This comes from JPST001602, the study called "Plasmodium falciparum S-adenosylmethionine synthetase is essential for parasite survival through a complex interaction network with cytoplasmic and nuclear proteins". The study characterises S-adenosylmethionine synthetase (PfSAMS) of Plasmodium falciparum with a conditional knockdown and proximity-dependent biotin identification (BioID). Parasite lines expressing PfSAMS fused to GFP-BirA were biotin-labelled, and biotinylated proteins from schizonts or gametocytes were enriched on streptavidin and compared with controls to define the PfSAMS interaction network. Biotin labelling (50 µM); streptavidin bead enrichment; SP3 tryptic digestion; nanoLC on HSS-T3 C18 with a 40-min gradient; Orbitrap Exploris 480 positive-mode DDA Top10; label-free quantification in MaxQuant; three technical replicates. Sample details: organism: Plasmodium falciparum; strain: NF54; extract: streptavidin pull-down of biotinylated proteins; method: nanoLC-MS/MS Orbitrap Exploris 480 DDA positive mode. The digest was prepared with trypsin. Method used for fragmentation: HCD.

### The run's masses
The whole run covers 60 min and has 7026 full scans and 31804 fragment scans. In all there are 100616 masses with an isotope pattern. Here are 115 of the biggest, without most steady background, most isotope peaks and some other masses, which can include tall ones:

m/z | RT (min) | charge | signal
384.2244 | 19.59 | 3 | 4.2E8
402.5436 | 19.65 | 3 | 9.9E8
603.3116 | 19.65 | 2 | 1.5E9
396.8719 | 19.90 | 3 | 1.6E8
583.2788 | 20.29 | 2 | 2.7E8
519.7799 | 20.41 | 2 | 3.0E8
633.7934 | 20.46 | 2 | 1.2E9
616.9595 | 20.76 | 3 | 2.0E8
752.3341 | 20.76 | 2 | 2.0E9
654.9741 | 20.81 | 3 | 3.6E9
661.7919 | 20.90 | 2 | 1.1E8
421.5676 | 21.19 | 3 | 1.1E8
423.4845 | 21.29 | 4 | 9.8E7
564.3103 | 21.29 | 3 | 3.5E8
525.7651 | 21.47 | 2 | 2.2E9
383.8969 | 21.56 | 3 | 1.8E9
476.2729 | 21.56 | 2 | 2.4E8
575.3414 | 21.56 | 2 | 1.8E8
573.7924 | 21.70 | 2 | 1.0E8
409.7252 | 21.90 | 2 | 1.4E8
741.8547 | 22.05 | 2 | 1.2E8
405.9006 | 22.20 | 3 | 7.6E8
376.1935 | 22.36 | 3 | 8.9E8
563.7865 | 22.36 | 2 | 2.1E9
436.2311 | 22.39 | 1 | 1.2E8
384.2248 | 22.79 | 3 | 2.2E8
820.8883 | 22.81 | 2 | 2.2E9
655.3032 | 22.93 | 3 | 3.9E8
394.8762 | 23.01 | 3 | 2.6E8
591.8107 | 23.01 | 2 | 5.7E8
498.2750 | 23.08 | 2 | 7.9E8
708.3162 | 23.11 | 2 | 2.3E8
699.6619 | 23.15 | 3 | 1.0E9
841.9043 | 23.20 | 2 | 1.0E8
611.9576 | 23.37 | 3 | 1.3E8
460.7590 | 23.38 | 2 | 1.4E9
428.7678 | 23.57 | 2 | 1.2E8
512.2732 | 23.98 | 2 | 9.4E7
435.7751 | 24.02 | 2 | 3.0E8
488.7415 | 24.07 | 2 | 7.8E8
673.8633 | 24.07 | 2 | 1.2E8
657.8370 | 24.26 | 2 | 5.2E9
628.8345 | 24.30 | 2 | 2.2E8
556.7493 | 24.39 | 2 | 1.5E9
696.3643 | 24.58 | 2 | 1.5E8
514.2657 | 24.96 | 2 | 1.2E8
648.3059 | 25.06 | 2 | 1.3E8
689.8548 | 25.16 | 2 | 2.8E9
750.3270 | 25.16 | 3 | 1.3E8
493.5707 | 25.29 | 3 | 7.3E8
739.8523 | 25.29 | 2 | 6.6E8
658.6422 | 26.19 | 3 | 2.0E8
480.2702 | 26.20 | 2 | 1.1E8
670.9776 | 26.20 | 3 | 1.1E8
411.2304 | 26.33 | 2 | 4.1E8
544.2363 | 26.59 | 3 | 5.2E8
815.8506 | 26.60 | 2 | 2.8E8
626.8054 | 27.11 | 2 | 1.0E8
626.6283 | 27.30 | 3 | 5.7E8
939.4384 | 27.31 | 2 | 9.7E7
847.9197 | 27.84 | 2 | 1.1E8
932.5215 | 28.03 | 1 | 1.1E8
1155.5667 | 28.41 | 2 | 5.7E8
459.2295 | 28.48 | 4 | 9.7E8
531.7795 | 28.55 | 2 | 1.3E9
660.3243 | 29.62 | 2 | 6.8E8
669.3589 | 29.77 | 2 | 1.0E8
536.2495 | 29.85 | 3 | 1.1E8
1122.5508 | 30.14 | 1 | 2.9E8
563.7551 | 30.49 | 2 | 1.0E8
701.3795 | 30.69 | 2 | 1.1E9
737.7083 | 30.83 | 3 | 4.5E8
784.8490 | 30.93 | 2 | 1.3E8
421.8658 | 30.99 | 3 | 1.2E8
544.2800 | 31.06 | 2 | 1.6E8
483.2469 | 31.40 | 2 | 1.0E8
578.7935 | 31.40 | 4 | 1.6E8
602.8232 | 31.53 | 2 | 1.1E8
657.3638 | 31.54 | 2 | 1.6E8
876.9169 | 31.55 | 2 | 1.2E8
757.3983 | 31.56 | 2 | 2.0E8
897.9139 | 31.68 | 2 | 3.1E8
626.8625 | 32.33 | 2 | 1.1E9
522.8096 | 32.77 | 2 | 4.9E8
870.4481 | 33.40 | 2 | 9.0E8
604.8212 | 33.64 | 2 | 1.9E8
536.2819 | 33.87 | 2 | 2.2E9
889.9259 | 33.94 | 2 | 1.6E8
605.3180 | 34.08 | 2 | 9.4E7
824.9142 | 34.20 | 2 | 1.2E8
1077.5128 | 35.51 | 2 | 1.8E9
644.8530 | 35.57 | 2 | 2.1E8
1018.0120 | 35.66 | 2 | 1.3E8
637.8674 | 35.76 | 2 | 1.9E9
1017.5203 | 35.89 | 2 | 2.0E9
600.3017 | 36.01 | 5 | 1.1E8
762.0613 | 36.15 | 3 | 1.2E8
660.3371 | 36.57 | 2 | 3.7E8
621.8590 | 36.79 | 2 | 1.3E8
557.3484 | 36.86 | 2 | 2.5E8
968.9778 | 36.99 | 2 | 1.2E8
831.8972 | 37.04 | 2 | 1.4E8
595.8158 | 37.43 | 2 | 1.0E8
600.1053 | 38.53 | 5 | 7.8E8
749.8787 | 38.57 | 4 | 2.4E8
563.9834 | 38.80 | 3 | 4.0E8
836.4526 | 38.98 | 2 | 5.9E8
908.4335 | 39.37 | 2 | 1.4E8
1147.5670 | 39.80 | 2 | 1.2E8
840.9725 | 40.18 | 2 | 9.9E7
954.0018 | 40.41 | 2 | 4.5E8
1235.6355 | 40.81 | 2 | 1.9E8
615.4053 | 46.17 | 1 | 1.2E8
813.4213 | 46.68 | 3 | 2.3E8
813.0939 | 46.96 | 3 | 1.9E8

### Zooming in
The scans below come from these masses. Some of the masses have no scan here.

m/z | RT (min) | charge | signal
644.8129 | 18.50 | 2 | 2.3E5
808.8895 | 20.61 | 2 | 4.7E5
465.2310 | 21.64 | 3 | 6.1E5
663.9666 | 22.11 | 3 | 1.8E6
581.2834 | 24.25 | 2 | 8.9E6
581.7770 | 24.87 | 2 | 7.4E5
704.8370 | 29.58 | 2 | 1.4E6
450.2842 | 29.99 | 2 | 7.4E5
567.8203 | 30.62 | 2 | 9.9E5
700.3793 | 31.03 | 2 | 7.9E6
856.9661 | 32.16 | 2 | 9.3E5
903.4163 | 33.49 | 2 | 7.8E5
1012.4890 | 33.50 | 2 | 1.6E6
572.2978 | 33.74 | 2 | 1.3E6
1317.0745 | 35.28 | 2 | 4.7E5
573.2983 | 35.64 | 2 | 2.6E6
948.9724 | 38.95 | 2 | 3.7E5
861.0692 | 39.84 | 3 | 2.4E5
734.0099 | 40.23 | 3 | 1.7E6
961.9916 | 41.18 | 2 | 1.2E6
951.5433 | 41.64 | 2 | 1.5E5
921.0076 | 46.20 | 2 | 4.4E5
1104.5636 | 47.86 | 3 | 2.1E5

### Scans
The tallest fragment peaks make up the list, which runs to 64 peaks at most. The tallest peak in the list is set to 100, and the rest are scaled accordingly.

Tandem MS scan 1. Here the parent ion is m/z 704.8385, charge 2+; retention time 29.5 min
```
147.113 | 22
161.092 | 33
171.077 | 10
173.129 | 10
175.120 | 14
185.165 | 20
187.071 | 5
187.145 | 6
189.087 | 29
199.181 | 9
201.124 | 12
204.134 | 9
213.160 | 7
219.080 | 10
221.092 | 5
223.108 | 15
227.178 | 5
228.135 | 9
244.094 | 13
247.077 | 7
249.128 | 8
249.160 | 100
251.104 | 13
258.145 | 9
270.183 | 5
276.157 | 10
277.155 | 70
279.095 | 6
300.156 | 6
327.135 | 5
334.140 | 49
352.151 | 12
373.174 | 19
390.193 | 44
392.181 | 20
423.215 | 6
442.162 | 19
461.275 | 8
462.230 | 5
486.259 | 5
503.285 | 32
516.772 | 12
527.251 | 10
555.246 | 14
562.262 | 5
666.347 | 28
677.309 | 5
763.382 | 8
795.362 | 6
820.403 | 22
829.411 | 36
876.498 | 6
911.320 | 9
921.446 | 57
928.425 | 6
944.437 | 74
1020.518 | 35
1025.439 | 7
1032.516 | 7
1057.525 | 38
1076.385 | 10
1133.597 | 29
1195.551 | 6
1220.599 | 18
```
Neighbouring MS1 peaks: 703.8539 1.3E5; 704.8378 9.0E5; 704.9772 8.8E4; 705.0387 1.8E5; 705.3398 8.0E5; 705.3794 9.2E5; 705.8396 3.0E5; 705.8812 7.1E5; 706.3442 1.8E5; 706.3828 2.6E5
Assignments:
147.113 y1
276.157 y2
390.193 y3
503.285 y4
666.347 y5
829.411 y6
944.437 y7
1057.525 y8
1220.599 y9
189.087 b2
352.151 b3
258.145 y2-H2O
373.174 y3-NH3
486.259 y4-NH3
171.077 b2-H2O
334.140 b3-H2O
161.092 a2
223.108 internal-SY-CO
228.135 internal-IN
244.094 internal-NE
249.160 internal-YL-CO
251.104 internal-SY
277.155 internal-YL
327.135 internal-YY
392.181 internal-YLD
442.162 internal-DYY
555.246 internal-YLDY
First choice: TSYLDYYINEK
Posterior probability: 0.99
Lower-ranked matches: n/a

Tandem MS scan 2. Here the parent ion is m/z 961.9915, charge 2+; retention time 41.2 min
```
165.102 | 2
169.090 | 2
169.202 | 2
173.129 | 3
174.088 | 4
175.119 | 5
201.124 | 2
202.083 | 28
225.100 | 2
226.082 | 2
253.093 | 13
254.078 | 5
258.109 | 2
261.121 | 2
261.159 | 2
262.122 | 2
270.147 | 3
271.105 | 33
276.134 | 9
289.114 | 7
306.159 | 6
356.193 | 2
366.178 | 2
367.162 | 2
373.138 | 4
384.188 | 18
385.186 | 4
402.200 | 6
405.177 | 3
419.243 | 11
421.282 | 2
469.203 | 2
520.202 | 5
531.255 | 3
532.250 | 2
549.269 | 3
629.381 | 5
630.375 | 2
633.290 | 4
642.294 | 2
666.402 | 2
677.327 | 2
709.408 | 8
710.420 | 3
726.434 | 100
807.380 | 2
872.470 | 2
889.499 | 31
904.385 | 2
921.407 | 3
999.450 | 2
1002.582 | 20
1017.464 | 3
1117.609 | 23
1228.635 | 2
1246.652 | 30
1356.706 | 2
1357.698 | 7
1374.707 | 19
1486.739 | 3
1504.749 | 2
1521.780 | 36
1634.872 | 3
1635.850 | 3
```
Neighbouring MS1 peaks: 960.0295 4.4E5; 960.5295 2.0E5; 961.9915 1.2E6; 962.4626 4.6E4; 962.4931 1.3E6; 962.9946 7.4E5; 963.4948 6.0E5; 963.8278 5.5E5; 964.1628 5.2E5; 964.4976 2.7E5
Assignments:
175.119 y1
306.159 y2
419.243 y3
629.381 y5
726.434 y6
889.499 y7
1002.582 y8
1117.609 y9
1246.652 y10
1374.707 y11
1521.780 y12
1634.872 y13
202.083 b2
289.114 b3
402.200 b4
549.269 b5
677.327 b6
921.407 b8
1504.749 b13
709.408 y6-NH3
872.470 y7-NH3
1228.635 y10-H2O
1356.706 y11-H2O
1357.698 y11-NH3
271.105 b3-H2O
384.188 b4-H2O
531.255 b5-H2O
1017.464 b9-NH3
1486.739 b13-H2O
174.088 a2
261.121 a3
173.129 internal-SI-CO
201.124 internal-SI
258.109 internal-QE
261.159 internal-IF
276.134 internal-FQ
373.138 internal-QED
405.177 internal-FQE
421.282 internal-PPII
520.202 internal-FQED
First choice: NSSIFQEDLYPPIIMR
Posterior probability: 0.99
Lower-ranked matches: n/a

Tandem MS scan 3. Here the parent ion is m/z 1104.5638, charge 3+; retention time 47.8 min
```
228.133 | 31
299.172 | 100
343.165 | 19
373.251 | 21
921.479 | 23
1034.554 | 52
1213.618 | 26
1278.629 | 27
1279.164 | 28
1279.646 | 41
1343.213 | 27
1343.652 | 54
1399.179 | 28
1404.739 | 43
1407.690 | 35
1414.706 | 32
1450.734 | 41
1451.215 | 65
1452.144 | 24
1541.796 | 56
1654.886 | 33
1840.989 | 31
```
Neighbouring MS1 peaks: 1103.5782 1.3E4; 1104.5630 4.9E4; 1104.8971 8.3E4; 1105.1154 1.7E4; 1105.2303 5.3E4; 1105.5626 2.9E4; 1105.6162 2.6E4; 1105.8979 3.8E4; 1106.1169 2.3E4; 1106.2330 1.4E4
Assignments:
1034.554 y9
1404.739 y12
1541.796 y13
1654.886 y14
1840.989 y15
1450.734 y24++
299.172 b3
228.133 internal-IN
First choice: AINLSQEMDNELLWLHEQITTTEINISR
Posterior probability: 0.90
Lower-ranked matches: n/a

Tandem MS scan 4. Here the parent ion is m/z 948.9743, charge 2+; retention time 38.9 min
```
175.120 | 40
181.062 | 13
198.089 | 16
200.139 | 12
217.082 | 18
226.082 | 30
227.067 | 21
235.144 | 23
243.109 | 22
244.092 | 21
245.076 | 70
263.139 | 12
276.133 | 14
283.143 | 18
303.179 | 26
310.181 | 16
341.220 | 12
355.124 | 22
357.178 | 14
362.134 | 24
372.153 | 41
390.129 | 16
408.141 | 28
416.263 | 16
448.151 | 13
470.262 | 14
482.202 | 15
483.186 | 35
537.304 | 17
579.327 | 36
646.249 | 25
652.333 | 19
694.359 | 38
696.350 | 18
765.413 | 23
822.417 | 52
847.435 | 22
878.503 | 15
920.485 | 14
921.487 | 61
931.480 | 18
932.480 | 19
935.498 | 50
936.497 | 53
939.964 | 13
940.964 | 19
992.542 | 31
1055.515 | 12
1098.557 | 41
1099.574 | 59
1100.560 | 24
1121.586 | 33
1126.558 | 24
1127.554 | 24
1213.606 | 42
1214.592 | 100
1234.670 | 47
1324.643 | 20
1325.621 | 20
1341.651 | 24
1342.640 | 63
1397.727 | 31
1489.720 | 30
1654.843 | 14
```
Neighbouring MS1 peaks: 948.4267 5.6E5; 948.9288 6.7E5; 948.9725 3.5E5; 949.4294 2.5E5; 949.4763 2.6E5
Assignments:
310.181 y2
537.304 y4
652.333 y5
765.413 y6
878.503 y7
992.542 y8
1121.586 y9
1234.670 y10
1397.727 y11
1654.843 y13
243.109 b2
372.153 b3
226.082 b2-NH3
355.124 b3-NH3
482.202 b4-H2O
483.186 b4-NH3
646.249 b5-NH3
1342.640 b11-H2O
939.964 parent-H2O++
341.220 internal-NIL
357.178 internal-LEN
470.262 internal-LENI
First choice: QNEQYLENILDQVYK
Posterior probability: 0.99
Lower-ranked matches: n/a
Probably co-isolated: EDYFQDYLQDYLQR, charge 2, m/z 948.43; its peaks: y1 175.120, b2 245.076, y2 303.179, b3 408.141, y3 416.263, y4 579.327, y6 822.417, y7 935.498, y8 1098.557, y10 1341.651

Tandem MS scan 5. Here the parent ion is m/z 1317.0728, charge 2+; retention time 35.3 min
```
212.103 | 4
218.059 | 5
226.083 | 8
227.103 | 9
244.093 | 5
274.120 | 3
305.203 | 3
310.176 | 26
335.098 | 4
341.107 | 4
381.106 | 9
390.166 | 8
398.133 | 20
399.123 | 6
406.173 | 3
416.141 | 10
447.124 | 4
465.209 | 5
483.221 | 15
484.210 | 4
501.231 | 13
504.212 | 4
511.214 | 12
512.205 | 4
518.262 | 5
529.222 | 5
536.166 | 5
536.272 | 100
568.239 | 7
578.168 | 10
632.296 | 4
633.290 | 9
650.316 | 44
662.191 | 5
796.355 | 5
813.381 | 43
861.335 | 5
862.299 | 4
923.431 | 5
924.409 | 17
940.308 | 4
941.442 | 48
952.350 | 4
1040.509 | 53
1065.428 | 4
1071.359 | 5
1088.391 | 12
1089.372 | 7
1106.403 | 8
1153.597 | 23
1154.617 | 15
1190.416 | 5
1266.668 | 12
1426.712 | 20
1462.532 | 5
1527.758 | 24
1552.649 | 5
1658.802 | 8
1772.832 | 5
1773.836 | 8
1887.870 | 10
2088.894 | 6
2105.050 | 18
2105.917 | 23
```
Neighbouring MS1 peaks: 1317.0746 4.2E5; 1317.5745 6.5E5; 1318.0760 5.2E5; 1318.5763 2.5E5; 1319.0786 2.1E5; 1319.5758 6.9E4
Assignments:
310.176 y2
536.272 y4
650.316 y5
813.381 y6
941.442 y7
1040.509 y8
1153.597 y9
1266.668 y10
1426.712 y11
1527.758 y12
1658.802 y13
1772.832 y14
1887.870 y15
244.093 b2
416.141 b4
529.222 b5
1106.403 b10
518.262 y4-H2O
632.296 y5-H2O
633.290 y5-NH3
796.355 y6-NH3
923.431 y7-H2O
924.409 y7-NH3
226.083 b2-H2O
341.107 b3-H2O
398.133 b4-H2O
399.123 b4-NH3
511.214 b5-H2O
512.205 b5-NH3
568.239 b6-H2O
1088.391 b10-H2O
1089.372 b10-NH3
1190.416 b11-NH3
1462.532 b13-H2O
501.231 a5
212.103 internal-NP
218.059 internal-GC(+57.02)
227.103 internal-PE
390.166 internal-PEY
406.173 internal-QYN
504.212 internal-YNPE
1773.836 y14 isotope
First choice: ENDGIGC(+57.02)DNMTC(+57.02)LIVQYNPEYK
Posterior probability: 0.99
Lower-ranked matches: n/a

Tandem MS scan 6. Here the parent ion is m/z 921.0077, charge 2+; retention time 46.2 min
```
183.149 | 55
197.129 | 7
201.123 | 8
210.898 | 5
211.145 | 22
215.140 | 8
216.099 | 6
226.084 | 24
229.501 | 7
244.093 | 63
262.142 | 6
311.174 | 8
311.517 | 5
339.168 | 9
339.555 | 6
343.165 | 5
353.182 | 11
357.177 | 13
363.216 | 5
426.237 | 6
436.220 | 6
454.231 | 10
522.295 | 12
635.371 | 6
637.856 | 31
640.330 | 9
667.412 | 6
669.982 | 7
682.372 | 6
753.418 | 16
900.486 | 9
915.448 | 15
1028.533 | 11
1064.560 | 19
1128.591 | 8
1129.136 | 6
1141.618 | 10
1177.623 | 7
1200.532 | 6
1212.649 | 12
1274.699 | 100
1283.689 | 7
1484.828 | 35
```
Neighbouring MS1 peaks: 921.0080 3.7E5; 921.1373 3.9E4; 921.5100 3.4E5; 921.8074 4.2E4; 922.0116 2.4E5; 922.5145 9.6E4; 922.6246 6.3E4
Assignments:
262.142 y2
522.295 y4
635.371 y5
1064.560 y9
1177.623 y10
1274.699 y11
637.856 y11++
1484.828 y13
244.093 b2
357.177 b3
454.231 b4
226.084 b2-H2O
339.168 b3-H2O
436.220 b4-H2O
216.099 a2
426.237 a4
183.149 internal-LP-CO
201.123 internal-LS
211.145 internal-LP
343.165 internal-DVQ
640.330 internal-PLSDVQ
First choice: ENLPIPLSDVQIFLDK
Posterior probability: 0.99
Lower-ranked matches: n/a

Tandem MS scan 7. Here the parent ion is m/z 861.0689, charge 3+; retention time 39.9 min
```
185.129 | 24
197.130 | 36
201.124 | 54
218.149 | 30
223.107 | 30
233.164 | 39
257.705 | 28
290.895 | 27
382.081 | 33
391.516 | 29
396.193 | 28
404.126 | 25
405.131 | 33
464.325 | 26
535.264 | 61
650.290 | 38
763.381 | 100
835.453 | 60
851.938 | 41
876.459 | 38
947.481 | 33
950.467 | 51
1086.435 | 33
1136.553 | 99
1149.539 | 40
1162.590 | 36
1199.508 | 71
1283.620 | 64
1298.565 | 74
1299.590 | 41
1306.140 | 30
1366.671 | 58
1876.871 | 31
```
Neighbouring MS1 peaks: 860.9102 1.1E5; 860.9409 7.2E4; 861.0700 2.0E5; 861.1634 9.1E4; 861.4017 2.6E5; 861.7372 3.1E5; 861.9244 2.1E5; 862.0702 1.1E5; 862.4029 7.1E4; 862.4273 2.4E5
Assignments:
218.149 y2
835.453 y7
950.467 y8
1136.553 y9
1283.620 y10
185.129 b2
1199.508 b11
1298.565 b12
201.124 y2-NH3
First choice: LADMEGHETTNVFWDGFQWVAK
Posterior probability: 0.90
Lower-ranked matches: n/a

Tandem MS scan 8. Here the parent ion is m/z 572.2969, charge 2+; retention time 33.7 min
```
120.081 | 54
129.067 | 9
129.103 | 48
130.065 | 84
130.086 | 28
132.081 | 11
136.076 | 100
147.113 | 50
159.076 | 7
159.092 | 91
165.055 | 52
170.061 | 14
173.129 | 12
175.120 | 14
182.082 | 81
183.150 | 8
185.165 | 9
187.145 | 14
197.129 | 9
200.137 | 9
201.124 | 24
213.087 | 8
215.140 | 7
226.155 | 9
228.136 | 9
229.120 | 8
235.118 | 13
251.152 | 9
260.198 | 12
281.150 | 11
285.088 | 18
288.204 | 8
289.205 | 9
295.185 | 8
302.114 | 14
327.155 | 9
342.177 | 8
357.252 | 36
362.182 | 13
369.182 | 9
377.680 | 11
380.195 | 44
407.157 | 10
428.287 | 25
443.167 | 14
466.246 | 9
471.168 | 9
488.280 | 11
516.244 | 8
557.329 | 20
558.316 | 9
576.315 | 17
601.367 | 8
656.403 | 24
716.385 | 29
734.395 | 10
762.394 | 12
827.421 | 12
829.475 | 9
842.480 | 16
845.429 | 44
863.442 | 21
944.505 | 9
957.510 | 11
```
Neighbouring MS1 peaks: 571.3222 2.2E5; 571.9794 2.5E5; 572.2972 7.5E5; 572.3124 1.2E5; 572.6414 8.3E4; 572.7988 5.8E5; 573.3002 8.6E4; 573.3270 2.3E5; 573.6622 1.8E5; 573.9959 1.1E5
Assignments:
147.113 y1
260.198 y2
357.252 y3
428.287 y4
557.329 y5
656.403 y6
842.480 y7
957.510 y8
302.114 b2
129.103 y1-H2O
130.086 y1-NH3
159.092 immonium W
First choice: WDWVEAPIK
Posterior probability: 0.99
Lower-ranked matches: n/a

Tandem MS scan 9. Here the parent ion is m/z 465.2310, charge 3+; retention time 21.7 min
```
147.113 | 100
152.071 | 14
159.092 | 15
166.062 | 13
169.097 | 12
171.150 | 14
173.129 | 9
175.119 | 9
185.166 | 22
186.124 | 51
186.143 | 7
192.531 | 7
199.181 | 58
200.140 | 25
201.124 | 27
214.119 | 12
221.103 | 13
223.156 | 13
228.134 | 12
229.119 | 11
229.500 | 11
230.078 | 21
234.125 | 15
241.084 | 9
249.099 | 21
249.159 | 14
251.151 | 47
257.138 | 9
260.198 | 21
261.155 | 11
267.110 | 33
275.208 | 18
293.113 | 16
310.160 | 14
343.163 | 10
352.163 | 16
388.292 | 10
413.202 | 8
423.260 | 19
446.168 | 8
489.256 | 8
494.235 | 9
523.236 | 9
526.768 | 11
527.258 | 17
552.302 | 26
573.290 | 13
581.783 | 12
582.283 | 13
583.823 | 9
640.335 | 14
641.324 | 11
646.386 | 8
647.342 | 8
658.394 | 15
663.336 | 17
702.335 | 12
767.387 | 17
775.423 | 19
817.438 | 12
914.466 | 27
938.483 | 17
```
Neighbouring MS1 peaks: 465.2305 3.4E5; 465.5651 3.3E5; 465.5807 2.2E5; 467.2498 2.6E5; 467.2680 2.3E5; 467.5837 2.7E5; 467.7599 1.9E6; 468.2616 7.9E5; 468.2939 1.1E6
Assignments:
147.113 y1
260.198 y2
423.260 y3
552.302 y4
767.387 y6
914.466 y7
214.119 b2
343.163 b3
663.336 y5-NH3
581.783 y9-H2O++
186.124 a2
582.283 y9-H2O++ isotope
First choice: NVEHFSQEYIK
Posterior probability: 0.99
Lower-ranked matches: n/a

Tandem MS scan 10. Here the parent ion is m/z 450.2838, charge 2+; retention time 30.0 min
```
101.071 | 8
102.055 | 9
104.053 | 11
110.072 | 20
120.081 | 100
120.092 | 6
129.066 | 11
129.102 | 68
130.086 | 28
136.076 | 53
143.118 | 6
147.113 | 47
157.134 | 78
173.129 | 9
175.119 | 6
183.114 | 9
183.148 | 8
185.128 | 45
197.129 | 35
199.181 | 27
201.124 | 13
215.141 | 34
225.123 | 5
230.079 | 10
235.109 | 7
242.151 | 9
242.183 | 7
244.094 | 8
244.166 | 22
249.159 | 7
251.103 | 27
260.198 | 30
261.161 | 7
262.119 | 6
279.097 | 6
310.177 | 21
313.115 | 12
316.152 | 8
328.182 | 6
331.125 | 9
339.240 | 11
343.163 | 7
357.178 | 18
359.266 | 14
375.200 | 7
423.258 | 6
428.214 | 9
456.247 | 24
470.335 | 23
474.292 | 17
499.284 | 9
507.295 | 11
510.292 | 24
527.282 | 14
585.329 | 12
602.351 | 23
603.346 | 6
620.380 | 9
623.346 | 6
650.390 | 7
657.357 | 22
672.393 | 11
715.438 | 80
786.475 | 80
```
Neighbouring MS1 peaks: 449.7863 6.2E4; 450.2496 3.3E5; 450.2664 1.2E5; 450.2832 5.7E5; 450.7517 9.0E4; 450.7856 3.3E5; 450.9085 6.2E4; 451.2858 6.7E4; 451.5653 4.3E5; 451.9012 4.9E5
Assignments:
147.113 y1
260.198 y2
359.266 y3
474.292 y4
602.351 y5
715.438 y6
786.475 y7
185.128 b2
129.102 y1-H2O
130.086 y1-NH3
585.329 y5-NH3
623.346 b6-NH3
157.134 a2
343.163 internal-QDV
357.178 internal-LQD
428.214 internal-ALQD
456.247 internal-LQDV
101.071 immonium Q
First choice: IALQDVIK
Posterior probability: 0.99
Lower-ranked matches: n/a

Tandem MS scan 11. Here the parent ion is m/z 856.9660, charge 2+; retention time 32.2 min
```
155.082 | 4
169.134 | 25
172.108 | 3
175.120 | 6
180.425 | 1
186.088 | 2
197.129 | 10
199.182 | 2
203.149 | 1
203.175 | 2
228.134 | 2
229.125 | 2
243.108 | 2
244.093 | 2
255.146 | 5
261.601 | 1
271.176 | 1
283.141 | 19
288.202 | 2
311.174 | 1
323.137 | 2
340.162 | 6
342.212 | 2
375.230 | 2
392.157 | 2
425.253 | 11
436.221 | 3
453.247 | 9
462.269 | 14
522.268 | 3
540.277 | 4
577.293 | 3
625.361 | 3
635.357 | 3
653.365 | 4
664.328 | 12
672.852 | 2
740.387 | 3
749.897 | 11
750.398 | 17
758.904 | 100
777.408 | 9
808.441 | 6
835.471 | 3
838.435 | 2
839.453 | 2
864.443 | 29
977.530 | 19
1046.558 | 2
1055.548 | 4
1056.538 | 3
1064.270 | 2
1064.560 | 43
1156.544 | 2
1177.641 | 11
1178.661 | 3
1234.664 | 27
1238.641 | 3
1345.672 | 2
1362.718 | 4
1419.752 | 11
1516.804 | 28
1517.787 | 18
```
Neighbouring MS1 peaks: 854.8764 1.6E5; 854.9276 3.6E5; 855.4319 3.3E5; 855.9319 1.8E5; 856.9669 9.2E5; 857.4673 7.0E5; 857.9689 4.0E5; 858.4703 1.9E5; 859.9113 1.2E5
Assignments:
175.120 y1
288.202 y2
375.230 y3
462.269 y4
577.293 y5
664.328 y6
777.408 y7
864.443 y8
977.530 y9
1064.560 y10
1177.641 y11
1234.664 y12
1362.718 y13
1419.752 y14
1516.804 y15
758.904 y15++
808.441 y16++
197.129 b2
271.176 y2-NH3
1046.558 y10-H2O
672.852 y13-H2O++
749.897 y15-H2O++
750.398 y15-NH3++
169.134 a2
155.082 internal-PG
186.088 internal-GQ
243.108 internal-GQG
283.141 internal-PGQ
340.162 internal-PGQG
453.247 internal-PGQGL
540.277 internal-PGQGLS
First choice: PVPGQGLSLSISDSSIR
Posterior probability: 0.99
Lower-ranked matches: n/a

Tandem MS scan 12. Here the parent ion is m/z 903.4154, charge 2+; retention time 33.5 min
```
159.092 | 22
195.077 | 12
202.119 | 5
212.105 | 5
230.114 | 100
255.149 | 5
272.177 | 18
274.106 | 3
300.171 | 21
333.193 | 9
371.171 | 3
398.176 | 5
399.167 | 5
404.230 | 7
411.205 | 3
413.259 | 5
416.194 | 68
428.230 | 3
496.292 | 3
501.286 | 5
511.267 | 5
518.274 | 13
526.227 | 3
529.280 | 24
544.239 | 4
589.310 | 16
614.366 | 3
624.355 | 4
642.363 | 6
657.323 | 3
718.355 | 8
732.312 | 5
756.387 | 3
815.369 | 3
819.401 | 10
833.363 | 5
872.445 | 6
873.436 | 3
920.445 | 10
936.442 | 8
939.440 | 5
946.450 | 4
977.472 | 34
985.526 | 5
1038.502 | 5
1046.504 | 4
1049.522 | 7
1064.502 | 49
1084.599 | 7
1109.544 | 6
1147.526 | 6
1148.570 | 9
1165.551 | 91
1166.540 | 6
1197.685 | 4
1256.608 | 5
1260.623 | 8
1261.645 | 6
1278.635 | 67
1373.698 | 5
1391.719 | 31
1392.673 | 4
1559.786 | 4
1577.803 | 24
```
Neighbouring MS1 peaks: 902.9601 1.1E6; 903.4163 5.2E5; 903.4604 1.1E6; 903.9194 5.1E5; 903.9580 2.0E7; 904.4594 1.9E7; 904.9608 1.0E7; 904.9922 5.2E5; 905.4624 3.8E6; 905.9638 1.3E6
Assignments:
939.440 y7
1038.502 y8
1109.544 y9
1256.608 y10
First choice: FGSEEFAVNEYNIMR
Posterior probability: 0.90
Lower-ranked matches: n/a

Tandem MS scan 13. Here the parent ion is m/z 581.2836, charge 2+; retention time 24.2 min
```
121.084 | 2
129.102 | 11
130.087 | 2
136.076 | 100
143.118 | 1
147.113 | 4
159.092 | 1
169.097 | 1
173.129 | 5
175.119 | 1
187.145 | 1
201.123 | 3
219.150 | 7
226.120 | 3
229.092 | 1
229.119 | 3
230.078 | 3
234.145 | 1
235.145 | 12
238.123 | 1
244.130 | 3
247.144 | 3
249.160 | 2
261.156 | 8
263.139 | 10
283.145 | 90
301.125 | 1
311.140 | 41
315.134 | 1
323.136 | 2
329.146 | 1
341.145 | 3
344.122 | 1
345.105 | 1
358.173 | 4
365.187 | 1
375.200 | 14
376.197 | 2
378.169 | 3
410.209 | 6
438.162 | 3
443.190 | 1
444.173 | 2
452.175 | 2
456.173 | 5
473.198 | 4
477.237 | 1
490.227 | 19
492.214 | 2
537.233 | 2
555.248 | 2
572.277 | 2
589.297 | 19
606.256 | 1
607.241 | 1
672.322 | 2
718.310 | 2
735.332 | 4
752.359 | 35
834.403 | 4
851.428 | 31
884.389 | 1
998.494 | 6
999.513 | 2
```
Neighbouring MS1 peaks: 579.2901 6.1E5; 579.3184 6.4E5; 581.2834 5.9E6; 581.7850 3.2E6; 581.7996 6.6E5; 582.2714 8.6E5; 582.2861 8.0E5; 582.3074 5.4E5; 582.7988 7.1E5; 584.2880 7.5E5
Assignments:
147.113 y1
261.156 y2
375.200 y3
490.227 y4
589.297 y5
752.359 y6
851.428 y7
998.494 y8
311.140 b2
410.209 b3
129.102 y1-H2O
130.087 y1-NH3
244.130 y2-NH3
358.173 y3-NH3
473.198 y4-NH3
735.332 y6-NH3
834.403 y7-NH3
884.389 b7-NH3
283.145 a2
572.277 parent-H2O++
219.150 internal-FV-CO
229.092 internal-NN
230.078 internal-DN
235.145 internal-VY-CO
247.144 internal-FV
263.139 internal-VY
329.146 internal-VDN
344.122 internal-DNN
378.169 internal-YVD
443.190 internal-VDNN
477.237 internal-VYVD
136.076 immonium Y
First choice: YFVYVDNNK
Posterior probability: 0.99
Lower-ranked matches: n/a

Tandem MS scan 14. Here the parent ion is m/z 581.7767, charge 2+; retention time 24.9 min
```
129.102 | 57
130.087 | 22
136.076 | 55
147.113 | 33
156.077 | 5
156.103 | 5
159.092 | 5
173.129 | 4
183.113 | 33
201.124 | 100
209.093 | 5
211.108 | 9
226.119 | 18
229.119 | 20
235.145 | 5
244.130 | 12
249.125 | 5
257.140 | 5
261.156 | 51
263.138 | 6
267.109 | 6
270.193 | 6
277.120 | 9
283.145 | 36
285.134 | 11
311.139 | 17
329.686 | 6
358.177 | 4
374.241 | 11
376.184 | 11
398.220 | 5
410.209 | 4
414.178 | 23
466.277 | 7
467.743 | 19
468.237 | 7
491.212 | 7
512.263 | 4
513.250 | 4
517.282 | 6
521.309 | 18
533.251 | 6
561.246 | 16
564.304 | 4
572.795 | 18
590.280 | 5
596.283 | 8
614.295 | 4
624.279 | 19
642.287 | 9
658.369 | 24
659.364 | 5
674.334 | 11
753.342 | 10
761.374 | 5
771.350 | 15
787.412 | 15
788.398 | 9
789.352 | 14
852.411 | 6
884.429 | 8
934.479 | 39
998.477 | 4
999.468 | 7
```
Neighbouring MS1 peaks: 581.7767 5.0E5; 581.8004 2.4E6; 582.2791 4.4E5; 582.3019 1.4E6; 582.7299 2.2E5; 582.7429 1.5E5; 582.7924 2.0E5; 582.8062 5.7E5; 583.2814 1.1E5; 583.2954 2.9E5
Against scan 13, the neutral mass is about 0.99 Da heavier. The peaks in common include that scan's b2, b3, y1 and y2. Shifted by that mass: that scan's y3 to 376.184, y4 to 491.212, y5 to 590.280, y6 to 753.342, y7 to 852.411.
Assignments:
147.113 y1
261.156 y2
376.184 y3
491.212 y4
590.280 y5
753.342 y6
852.411 y7
311.139 b2
410.209 b3
129.102 y1-H2O
130.087 y1-NH3
244.130 y2-NH3
283.145 a2
136.076 immonium Y
First choice: YFVYVDN(+0.98)NK
Posterior probability: 0.98
Lower-ranked matches: n/a

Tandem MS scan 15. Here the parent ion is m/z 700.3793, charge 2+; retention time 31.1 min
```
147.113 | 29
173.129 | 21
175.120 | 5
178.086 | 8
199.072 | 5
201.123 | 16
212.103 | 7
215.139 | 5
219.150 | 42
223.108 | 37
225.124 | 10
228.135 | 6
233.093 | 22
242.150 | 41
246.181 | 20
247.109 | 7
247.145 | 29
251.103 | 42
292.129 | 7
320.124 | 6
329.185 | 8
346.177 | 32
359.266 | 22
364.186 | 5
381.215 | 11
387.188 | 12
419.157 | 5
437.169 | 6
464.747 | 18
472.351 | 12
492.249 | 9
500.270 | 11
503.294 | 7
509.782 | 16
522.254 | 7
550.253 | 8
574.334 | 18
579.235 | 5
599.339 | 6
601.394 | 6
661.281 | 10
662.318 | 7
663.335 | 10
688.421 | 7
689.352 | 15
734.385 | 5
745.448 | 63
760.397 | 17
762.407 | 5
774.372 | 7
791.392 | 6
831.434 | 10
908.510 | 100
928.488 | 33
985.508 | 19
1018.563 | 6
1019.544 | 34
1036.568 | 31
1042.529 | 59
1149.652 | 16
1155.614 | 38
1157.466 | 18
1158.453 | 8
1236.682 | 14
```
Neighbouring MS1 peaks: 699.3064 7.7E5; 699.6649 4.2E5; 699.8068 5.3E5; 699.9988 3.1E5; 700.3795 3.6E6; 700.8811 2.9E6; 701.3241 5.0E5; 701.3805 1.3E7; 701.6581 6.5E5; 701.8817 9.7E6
Assignments:
147.113 y1
246.181 y2
359.266 y3
472.351 y4
601.394 y5
688.421 y6
745.448 y7
908.510 y8
1036.568 y9
1149.652 y10
1236.682 y11
251.103 b2
364.186 b3
492.249 b4
1018.563 y9-H2O
1019.544 y9-NH3
509.782 y9-H2O++
233.093 b2-H2O
346.177 b3-H2O
223.108 a2
173.129 internal-SL-CO
201.123 internal-SL
242.150 internal-LQ
292.129 internal-QY
329.185 internal-SLQ
387.188 internal-GSEI
437.169 internal-YGSE
First choice: YSLQYGSEILVK
Posterior probability: 0.99
Lower-ranked matches: n/a
Probably co-isolated: FVLGGPAADAGLTGR, charge 2, m/z 701.38; its peaks: y1 175.120, b2 247.145, y5 503.294, y6 574.334, y8 760.397, y9 831.434, y10 928.488, y11 985.508, y12 1042.529, y13 1155.614

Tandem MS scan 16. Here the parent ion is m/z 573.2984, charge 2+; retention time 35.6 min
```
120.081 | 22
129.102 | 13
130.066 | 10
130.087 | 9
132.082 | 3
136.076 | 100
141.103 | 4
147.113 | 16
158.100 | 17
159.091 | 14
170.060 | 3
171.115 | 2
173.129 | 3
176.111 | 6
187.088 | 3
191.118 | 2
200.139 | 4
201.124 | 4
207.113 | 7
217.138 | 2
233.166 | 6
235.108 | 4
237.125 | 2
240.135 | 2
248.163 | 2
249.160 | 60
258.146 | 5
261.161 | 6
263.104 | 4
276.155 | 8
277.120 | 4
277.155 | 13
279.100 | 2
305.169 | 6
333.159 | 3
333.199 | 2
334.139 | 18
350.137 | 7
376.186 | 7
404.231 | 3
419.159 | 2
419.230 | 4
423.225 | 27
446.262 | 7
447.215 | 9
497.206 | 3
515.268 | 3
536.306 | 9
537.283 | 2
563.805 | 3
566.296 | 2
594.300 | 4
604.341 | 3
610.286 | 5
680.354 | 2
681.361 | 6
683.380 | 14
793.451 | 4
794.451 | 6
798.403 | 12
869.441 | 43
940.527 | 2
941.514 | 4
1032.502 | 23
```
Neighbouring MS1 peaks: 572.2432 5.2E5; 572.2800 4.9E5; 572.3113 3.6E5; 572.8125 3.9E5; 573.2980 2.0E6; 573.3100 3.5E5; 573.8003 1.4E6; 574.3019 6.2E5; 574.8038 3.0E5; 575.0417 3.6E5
Assignments:
147.113 y1
276.155 y2
423.225 y3
536.306 y4
683.380 y5
798.403 y6
869.441 y7
1032.502 y8
277.155 b2
610.286 b5
129.102 y1-H2O
130.087 y1-NH3
258.146 y2-H2O
249.160 a2
207.113 internal-YA-CO
233.166 internal-FL-CO
235.108 internal-YA
261.161 internal-FL
263.104 internal-DF
277.120 internal-FE
334.139 internal-ADF
350.137 internal-YAD
376.186 internal-DFL
497.206 internal-YADF
120.081 immonium F
136.076 immonium Y
First choice: IYADFLFEK
Posterior probability: 0.99
Lower-ranked matches: n/a

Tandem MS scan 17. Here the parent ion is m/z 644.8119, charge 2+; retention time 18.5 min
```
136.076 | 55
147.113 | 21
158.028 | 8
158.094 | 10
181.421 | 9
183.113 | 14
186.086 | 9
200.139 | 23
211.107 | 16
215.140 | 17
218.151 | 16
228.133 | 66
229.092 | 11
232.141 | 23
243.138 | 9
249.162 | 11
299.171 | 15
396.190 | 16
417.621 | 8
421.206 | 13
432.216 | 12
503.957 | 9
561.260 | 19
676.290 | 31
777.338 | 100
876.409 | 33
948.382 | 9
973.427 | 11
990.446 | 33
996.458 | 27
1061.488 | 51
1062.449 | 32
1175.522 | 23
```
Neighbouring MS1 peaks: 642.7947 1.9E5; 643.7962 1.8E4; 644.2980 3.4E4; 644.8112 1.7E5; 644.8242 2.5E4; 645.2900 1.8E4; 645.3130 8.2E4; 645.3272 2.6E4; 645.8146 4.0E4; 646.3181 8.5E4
Assignments:
232.141 y2
432.216 y4
561.260 y5
676.290 y6
777.338 y7
876.409 y8
990.446 y9
1061.488 y10
1175.522 y11
228.133 b2
299.171 b3
158.094 y1-NH3
973.427 y9-NH3
211.107 b2-NH3
396.190 b4-NH3
200.139 a2
186.086 internal-NA
First choice: LNANVTDEAEGR
Posterior probability: 0.99
Lower-ranked matches: n/a

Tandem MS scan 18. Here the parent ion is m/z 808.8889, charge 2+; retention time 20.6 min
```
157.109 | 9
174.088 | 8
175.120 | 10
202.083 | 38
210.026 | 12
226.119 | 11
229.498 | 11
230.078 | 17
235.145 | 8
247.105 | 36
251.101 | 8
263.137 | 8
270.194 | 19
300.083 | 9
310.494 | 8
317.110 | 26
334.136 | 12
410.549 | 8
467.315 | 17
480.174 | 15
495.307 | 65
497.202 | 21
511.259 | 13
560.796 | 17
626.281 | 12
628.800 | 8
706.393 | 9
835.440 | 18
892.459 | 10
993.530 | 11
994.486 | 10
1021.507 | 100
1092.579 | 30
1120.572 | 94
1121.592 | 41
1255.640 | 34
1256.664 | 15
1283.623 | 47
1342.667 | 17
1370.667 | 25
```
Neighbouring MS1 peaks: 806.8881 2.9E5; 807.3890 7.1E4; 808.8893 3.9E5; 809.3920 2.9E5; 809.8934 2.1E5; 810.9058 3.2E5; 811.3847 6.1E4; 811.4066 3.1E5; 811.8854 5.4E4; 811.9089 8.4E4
Assignments:
247.105 y2
334.136 y3
497.202 y4
270.194 b2
495.307 b4
706.393 b6
835.440 b7
892.459 b8
1021.507 b9
511.259 b9++
1120.572 b10
560.796 b10++
1283.623 b11
1370.667 b12
230.078 y2-NH3
317.110 y3-NH3
480.174 y4-NH3
1092.579 a10
1255.640 a11
174.088 internal-SN-CO
202.083 internal-SN
226.119 internal-PQ
235.145 internal-VY-CO
251.101 internal-YS
263.137 internal-VY
626.281 internal-PNEGEV
First choice: RLPQPNEGEVYSNN
Posterior probability: 0.99
Lower-ranked matches: n/a

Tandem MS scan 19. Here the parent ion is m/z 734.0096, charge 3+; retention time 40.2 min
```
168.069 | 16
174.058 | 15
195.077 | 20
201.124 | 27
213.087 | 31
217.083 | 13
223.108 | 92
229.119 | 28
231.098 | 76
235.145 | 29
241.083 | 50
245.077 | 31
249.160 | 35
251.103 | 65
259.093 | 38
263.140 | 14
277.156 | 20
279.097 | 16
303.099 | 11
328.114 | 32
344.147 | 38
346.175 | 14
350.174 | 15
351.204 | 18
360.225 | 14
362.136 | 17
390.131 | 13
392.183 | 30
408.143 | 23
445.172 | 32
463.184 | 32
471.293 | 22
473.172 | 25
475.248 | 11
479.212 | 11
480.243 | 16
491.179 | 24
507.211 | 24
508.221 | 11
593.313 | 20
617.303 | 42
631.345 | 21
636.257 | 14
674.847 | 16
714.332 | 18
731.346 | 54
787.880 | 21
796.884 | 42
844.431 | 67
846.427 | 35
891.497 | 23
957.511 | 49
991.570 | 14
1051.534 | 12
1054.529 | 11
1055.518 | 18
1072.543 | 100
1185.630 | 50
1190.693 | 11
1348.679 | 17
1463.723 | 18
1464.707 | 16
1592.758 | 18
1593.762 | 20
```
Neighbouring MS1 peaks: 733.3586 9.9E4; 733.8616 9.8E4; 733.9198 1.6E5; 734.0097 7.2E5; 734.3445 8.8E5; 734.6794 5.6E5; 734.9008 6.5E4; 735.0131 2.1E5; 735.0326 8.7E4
Assignments:
351.204 y3
480.243 y4
617.303 y5
731.346 y6
844.431 y7
957.511 y8
1072.543 y9
1185.630 y10
593.313 y10++
1348.679 y11
674.847 y11++
1463.723 y12
1592.758 y13
796.884 y13++
846.427 y14++
259.093 b2
277.156 y2-NH3
714.332 y6-NH3
1054.529 y9-H2O
1055.518 y9-NH3
787.880 y13-H2O++
241.083 b2-H2O
328.114 b3-H2O
491.179 b4-H2O
231.098 a2
201.124 internal-VE-CO
217.083 internal-ES
223.108 internal-SY-CO
229.119 internal-VE
235.145 internal-YV-CO
245.077 internal-ED
251.103 internal-SY
263.140 internal-YV
279.097 internal-DY
344.147 internal-VED
350.174 internal-SYV
390.131 internal-EDY-H2O
392.183 internal-YVE
408.143 internal-EDY
479.212 internal-ESYV
507.211 internal-YVED
1593.762 y13 isotope
First choice: EESYVEDYLDILNHEGFK
Posterior probability: 0.99
Lower-ranked matches: n/a

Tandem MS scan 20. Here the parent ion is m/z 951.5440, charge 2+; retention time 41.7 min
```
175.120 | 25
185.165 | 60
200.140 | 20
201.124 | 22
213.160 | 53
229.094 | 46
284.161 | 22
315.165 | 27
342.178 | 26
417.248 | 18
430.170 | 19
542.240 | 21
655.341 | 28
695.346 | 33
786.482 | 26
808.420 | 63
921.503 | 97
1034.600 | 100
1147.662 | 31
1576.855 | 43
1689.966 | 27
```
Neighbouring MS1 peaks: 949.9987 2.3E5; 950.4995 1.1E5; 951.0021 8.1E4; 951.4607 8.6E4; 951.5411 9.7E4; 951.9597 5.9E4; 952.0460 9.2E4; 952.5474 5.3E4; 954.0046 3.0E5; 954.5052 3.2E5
Assignments:
175.120 y1
417.248 y3
695.346 y5
808.420 y6
921.503 y7
1034.600 y8
1147.662 y9
1576.855 y13
213.160 b2
185.165 a2
201.124 internal-LS
229.094 internal-NN
342.178 internal-NNI
430.170 internal-SNNN
First choice: LVLSNNNIIIIYDLER
Posterior probability: 0.99
Lower-ranked matches: n/a

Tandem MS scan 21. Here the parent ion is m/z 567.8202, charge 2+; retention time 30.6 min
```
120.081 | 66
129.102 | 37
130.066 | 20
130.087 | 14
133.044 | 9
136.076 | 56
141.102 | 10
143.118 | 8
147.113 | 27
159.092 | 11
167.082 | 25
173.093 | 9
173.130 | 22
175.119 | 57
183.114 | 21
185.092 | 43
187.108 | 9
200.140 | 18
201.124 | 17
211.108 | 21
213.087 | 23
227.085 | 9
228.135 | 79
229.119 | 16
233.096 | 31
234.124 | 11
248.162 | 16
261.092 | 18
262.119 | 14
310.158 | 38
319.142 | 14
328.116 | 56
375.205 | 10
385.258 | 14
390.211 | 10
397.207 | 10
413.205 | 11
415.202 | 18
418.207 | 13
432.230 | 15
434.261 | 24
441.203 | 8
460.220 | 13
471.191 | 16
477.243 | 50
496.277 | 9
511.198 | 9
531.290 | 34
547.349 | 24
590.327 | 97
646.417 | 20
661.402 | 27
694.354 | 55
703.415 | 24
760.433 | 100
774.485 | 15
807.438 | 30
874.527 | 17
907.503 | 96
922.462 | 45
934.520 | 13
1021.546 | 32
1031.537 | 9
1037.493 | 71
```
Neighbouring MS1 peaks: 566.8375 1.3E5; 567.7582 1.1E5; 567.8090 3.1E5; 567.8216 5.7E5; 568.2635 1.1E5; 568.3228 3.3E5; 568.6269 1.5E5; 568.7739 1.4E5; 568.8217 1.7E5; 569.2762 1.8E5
Assignments:
175.119 y1
390.211 y3
477.243 y4
590.327 y5
703.415 y6
760.433 y7
907.503 y8
1021.546 y9
228.135 b2
375.205 b3
432.230 b4
460.220 y4-NH3
211.108 b2-NH3
415.202 b4-NH3
200.140 a2
173.130 internal-IS-CO
183.114 internal-IS-H2O
201.124 internal-IS
234.124 internal-NF-CO
262.119 internal-NF
319.142 internal-NFG
120.081 immonium F
First choice: INFGIISSQR
Posterior probability: 0.99
Lower-ranked matches: n/a

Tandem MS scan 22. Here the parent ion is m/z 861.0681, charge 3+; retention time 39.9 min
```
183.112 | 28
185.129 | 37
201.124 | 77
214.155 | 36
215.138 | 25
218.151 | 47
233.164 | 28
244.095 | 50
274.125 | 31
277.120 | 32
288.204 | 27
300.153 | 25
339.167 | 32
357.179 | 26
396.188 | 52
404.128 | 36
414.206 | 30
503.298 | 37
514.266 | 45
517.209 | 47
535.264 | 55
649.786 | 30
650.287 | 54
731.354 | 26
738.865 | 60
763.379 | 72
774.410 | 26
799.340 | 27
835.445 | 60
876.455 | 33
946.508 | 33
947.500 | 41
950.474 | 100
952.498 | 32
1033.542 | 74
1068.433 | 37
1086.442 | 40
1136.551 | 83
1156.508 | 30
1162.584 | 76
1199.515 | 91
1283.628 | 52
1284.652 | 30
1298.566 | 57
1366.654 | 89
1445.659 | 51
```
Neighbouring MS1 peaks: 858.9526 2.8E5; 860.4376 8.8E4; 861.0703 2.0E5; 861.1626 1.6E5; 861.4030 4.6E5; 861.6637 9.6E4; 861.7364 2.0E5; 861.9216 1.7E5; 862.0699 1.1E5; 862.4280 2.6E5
The same precursor as scan 7 and at about the same time. Shared peaks include scan 7's b2, b11, b12, y2, y7, y8, y9 and y10.
Assignments:
218.151 y2
503.298 y4
835.445 y7
950.474 y8
1136.551 y9
1283.628 y10
185.129 b2
300.153 b3
1199.515 b11
1298.566 b12
649.786 b12++
1445.659 b13
201.124 y2-NH3
First choice: LADMEGHETTNVFWDGFQWVAK
Posterior probability: 0.90
Lower-ranked matches: n/a
Probably co-isolated: EVQGFESATFLGYFK, charge 2, m/z 861.93; its peaks: b3 357.179, y4 514.266, y8 946.508, y9 1033.542, y10 1162.584

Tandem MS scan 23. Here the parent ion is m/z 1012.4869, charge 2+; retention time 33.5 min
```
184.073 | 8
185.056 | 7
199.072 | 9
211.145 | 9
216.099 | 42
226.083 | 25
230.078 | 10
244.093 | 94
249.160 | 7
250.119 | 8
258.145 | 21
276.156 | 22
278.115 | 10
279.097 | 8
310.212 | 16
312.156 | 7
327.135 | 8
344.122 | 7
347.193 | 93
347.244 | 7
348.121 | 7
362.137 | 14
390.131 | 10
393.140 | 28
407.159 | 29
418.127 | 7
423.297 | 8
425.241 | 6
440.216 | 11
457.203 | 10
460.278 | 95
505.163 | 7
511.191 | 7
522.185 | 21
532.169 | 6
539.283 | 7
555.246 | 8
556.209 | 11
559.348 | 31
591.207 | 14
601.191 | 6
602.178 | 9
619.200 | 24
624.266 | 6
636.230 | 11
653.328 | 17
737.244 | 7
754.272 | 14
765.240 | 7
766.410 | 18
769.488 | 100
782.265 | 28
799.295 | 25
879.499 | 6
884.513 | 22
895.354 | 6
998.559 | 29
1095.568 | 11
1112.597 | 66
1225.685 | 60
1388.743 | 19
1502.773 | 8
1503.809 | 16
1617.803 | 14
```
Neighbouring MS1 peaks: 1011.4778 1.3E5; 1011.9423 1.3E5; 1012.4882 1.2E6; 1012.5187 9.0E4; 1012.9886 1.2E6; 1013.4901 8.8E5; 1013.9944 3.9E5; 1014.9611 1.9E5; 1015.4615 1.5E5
Assignments:
276.156 y2
347.193 y3
460.278 y4
559.348 y5
769.488 y7
884.513 y8
998.559 y9
1112.597 y10
1225.685 y11
1388.743 y12
1502.773 y13
1617.803 y14
244.093 b2
407.159 b3
522.185 b4
636.230 b5
799.295 b6
258.145 y2-H2O
1095.568 y10-NH3
226.083 b2-H2O
390.131 b3-NH3
505.163 b4-NH3
619.200 b5-NH3
782.265 b6-NH3
895.354 b7-NH3
216.099 a2
211.145 internal-PL
230.078 internal-DN
250.119 internal-NY-CO
278.115 internal-NY
279.097 internal-YD
310.212 internal-PLV
344.122 internal-NND
393.140 internal-YDN
423.297 internal-PLVI
425.241 internal-DPLV
440.216 internal-NDPL
457.203 internal-LNND
556.209 internal-YDNY
First choice: NEYDNYLNNDPLVIAEK
Posterior probability: 0.99
Lower-ranked matches: n/a

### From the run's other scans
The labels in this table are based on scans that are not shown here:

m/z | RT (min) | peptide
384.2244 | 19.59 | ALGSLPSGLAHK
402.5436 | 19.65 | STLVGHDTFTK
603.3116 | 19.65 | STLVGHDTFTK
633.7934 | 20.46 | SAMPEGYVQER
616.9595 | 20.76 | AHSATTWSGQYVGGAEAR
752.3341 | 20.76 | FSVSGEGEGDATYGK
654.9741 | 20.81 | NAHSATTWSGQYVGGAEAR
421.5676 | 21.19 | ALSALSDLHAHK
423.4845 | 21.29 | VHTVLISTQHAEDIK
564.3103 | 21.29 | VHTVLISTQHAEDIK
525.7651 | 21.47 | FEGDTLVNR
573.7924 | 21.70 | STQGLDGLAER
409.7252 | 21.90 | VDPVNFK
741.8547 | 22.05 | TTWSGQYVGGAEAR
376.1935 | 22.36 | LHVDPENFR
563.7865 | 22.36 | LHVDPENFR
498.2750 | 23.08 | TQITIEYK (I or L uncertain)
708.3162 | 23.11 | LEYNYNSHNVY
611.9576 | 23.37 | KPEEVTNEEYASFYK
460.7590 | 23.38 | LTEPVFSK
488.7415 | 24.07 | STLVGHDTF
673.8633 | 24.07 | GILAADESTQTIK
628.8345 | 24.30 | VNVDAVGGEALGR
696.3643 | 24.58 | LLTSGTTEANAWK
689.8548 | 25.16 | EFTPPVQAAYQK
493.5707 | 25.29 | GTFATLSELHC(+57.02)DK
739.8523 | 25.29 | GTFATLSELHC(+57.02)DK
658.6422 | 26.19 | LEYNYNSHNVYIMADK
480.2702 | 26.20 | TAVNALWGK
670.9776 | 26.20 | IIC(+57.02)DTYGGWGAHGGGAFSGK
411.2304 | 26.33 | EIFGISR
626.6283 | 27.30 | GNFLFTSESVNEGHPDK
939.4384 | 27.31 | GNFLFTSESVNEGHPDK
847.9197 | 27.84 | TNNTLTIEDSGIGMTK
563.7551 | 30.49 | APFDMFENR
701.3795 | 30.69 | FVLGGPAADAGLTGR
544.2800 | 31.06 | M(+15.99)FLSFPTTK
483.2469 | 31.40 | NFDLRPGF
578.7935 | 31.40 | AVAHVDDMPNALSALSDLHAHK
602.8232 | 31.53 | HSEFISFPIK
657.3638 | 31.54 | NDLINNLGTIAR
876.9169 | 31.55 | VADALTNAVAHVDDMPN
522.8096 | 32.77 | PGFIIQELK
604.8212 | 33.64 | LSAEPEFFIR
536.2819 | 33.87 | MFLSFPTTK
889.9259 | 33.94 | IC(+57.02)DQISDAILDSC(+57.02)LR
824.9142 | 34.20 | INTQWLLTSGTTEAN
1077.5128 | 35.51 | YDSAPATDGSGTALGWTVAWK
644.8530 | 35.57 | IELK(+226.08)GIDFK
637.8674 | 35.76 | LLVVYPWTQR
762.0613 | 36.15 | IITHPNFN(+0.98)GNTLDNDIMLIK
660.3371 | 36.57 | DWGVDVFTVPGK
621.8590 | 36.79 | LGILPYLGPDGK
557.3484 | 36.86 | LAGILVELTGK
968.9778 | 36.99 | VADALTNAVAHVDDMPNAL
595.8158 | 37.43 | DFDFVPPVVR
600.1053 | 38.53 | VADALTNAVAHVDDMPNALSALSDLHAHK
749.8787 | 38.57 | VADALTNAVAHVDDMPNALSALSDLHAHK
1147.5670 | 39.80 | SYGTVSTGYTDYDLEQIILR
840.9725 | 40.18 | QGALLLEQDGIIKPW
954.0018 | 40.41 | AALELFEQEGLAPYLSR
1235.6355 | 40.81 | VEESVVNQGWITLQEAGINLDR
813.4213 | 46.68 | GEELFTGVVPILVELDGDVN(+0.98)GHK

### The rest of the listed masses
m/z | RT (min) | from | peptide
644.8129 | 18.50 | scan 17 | LNANVTDEAEGR
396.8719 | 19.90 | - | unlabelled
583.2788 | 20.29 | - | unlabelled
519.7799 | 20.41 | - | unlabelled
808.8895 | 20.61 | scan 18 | RLPQPNEGEVYSNN
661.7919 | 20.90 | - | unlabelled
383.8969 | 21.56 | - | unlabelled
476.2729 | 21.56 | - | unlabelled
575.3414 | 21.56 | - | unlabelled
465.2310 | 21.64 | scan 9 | NVEHFSQEYIK
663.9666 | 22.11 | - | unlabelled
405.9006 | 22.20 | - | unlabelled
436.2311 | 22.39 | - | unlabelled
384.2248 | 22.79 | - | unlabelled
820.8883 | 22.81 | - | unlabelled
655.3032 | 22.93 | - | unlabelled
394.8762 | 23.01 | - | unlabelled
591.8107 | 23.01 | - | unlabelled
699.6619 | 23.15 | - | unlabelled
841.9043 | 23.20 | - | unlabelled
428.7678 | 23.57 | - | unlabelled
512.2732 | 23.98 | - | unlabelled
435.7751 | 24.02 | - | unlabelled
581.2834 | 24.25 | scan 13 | YFVYVDNNK
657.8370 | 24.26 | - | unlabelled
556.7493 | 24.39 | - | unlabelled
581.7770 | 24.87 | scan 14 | YFVYVDN(+0.98)NK
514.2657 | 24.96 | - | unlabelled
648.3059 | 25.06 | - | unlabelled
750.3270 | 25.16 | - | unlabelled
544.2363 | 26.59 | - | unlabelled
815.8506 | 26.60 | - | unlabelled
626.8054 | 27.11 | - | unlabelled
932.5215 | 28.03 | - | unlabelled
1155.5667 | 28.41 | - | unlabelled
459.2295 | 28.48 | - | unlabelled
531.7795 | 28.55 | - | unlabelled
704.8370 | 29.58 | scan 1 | TSYLDYYINEK
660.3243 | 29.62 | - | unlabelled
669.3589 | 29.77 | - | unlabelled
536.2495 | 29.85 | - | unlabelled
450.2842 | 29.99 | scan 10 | IALQDVIK
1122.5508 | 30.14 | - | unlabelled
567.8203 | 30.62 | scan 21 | INFGIISSQR
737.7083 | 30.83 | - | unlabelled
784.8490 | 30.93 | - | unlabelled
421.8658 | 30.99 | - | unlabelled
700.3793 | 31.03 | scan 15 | YSLQYGSEILVK
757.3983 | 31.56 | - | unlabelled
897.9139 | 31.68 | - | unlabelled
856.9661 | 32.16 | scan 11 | PVPGQGLSLSISDSSIR
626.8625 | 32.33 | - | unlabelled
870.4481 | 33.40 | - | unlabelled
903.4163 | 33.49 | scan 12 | FGSEEFAVNEYNIMR
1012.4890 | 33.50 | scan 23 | NEYDNYLNNDPLVIAEK
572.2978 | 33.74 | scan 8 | WDWVEAPIK
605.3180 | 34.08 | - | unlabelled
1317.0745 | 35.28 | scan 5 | ENDGIGC(+57.02)DNMTC(+57.02)LIVQYNPEYK
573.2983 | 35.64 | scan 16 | IYADFLFEK
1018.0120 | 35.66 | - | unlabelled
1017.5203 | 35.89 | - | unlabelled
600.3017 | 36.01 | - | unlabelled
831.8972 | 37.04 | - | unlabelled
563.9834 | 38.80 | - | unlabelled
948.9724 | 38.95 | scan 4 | QNEQYLENILDQVYK
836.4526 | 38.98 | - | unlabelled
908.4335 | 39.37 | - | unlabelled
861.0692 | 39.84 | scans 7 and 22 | LADMEGHETTNVFWDGFQWVAK
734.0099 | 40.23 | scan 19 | EESYVEDYLDILNHEGFK
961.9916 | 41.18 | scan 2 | NSSIFQEDLYPPIIMR
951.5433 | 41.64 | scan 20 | LVLSNNNIIIIYDLER
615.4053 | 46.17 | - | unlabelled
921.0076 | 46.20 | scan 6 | ENLPIPLSDVQIFLDK
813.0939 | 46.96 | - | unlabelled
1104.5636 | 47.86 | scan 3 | AINLSQEMDNELLWLHEQITTTEINISR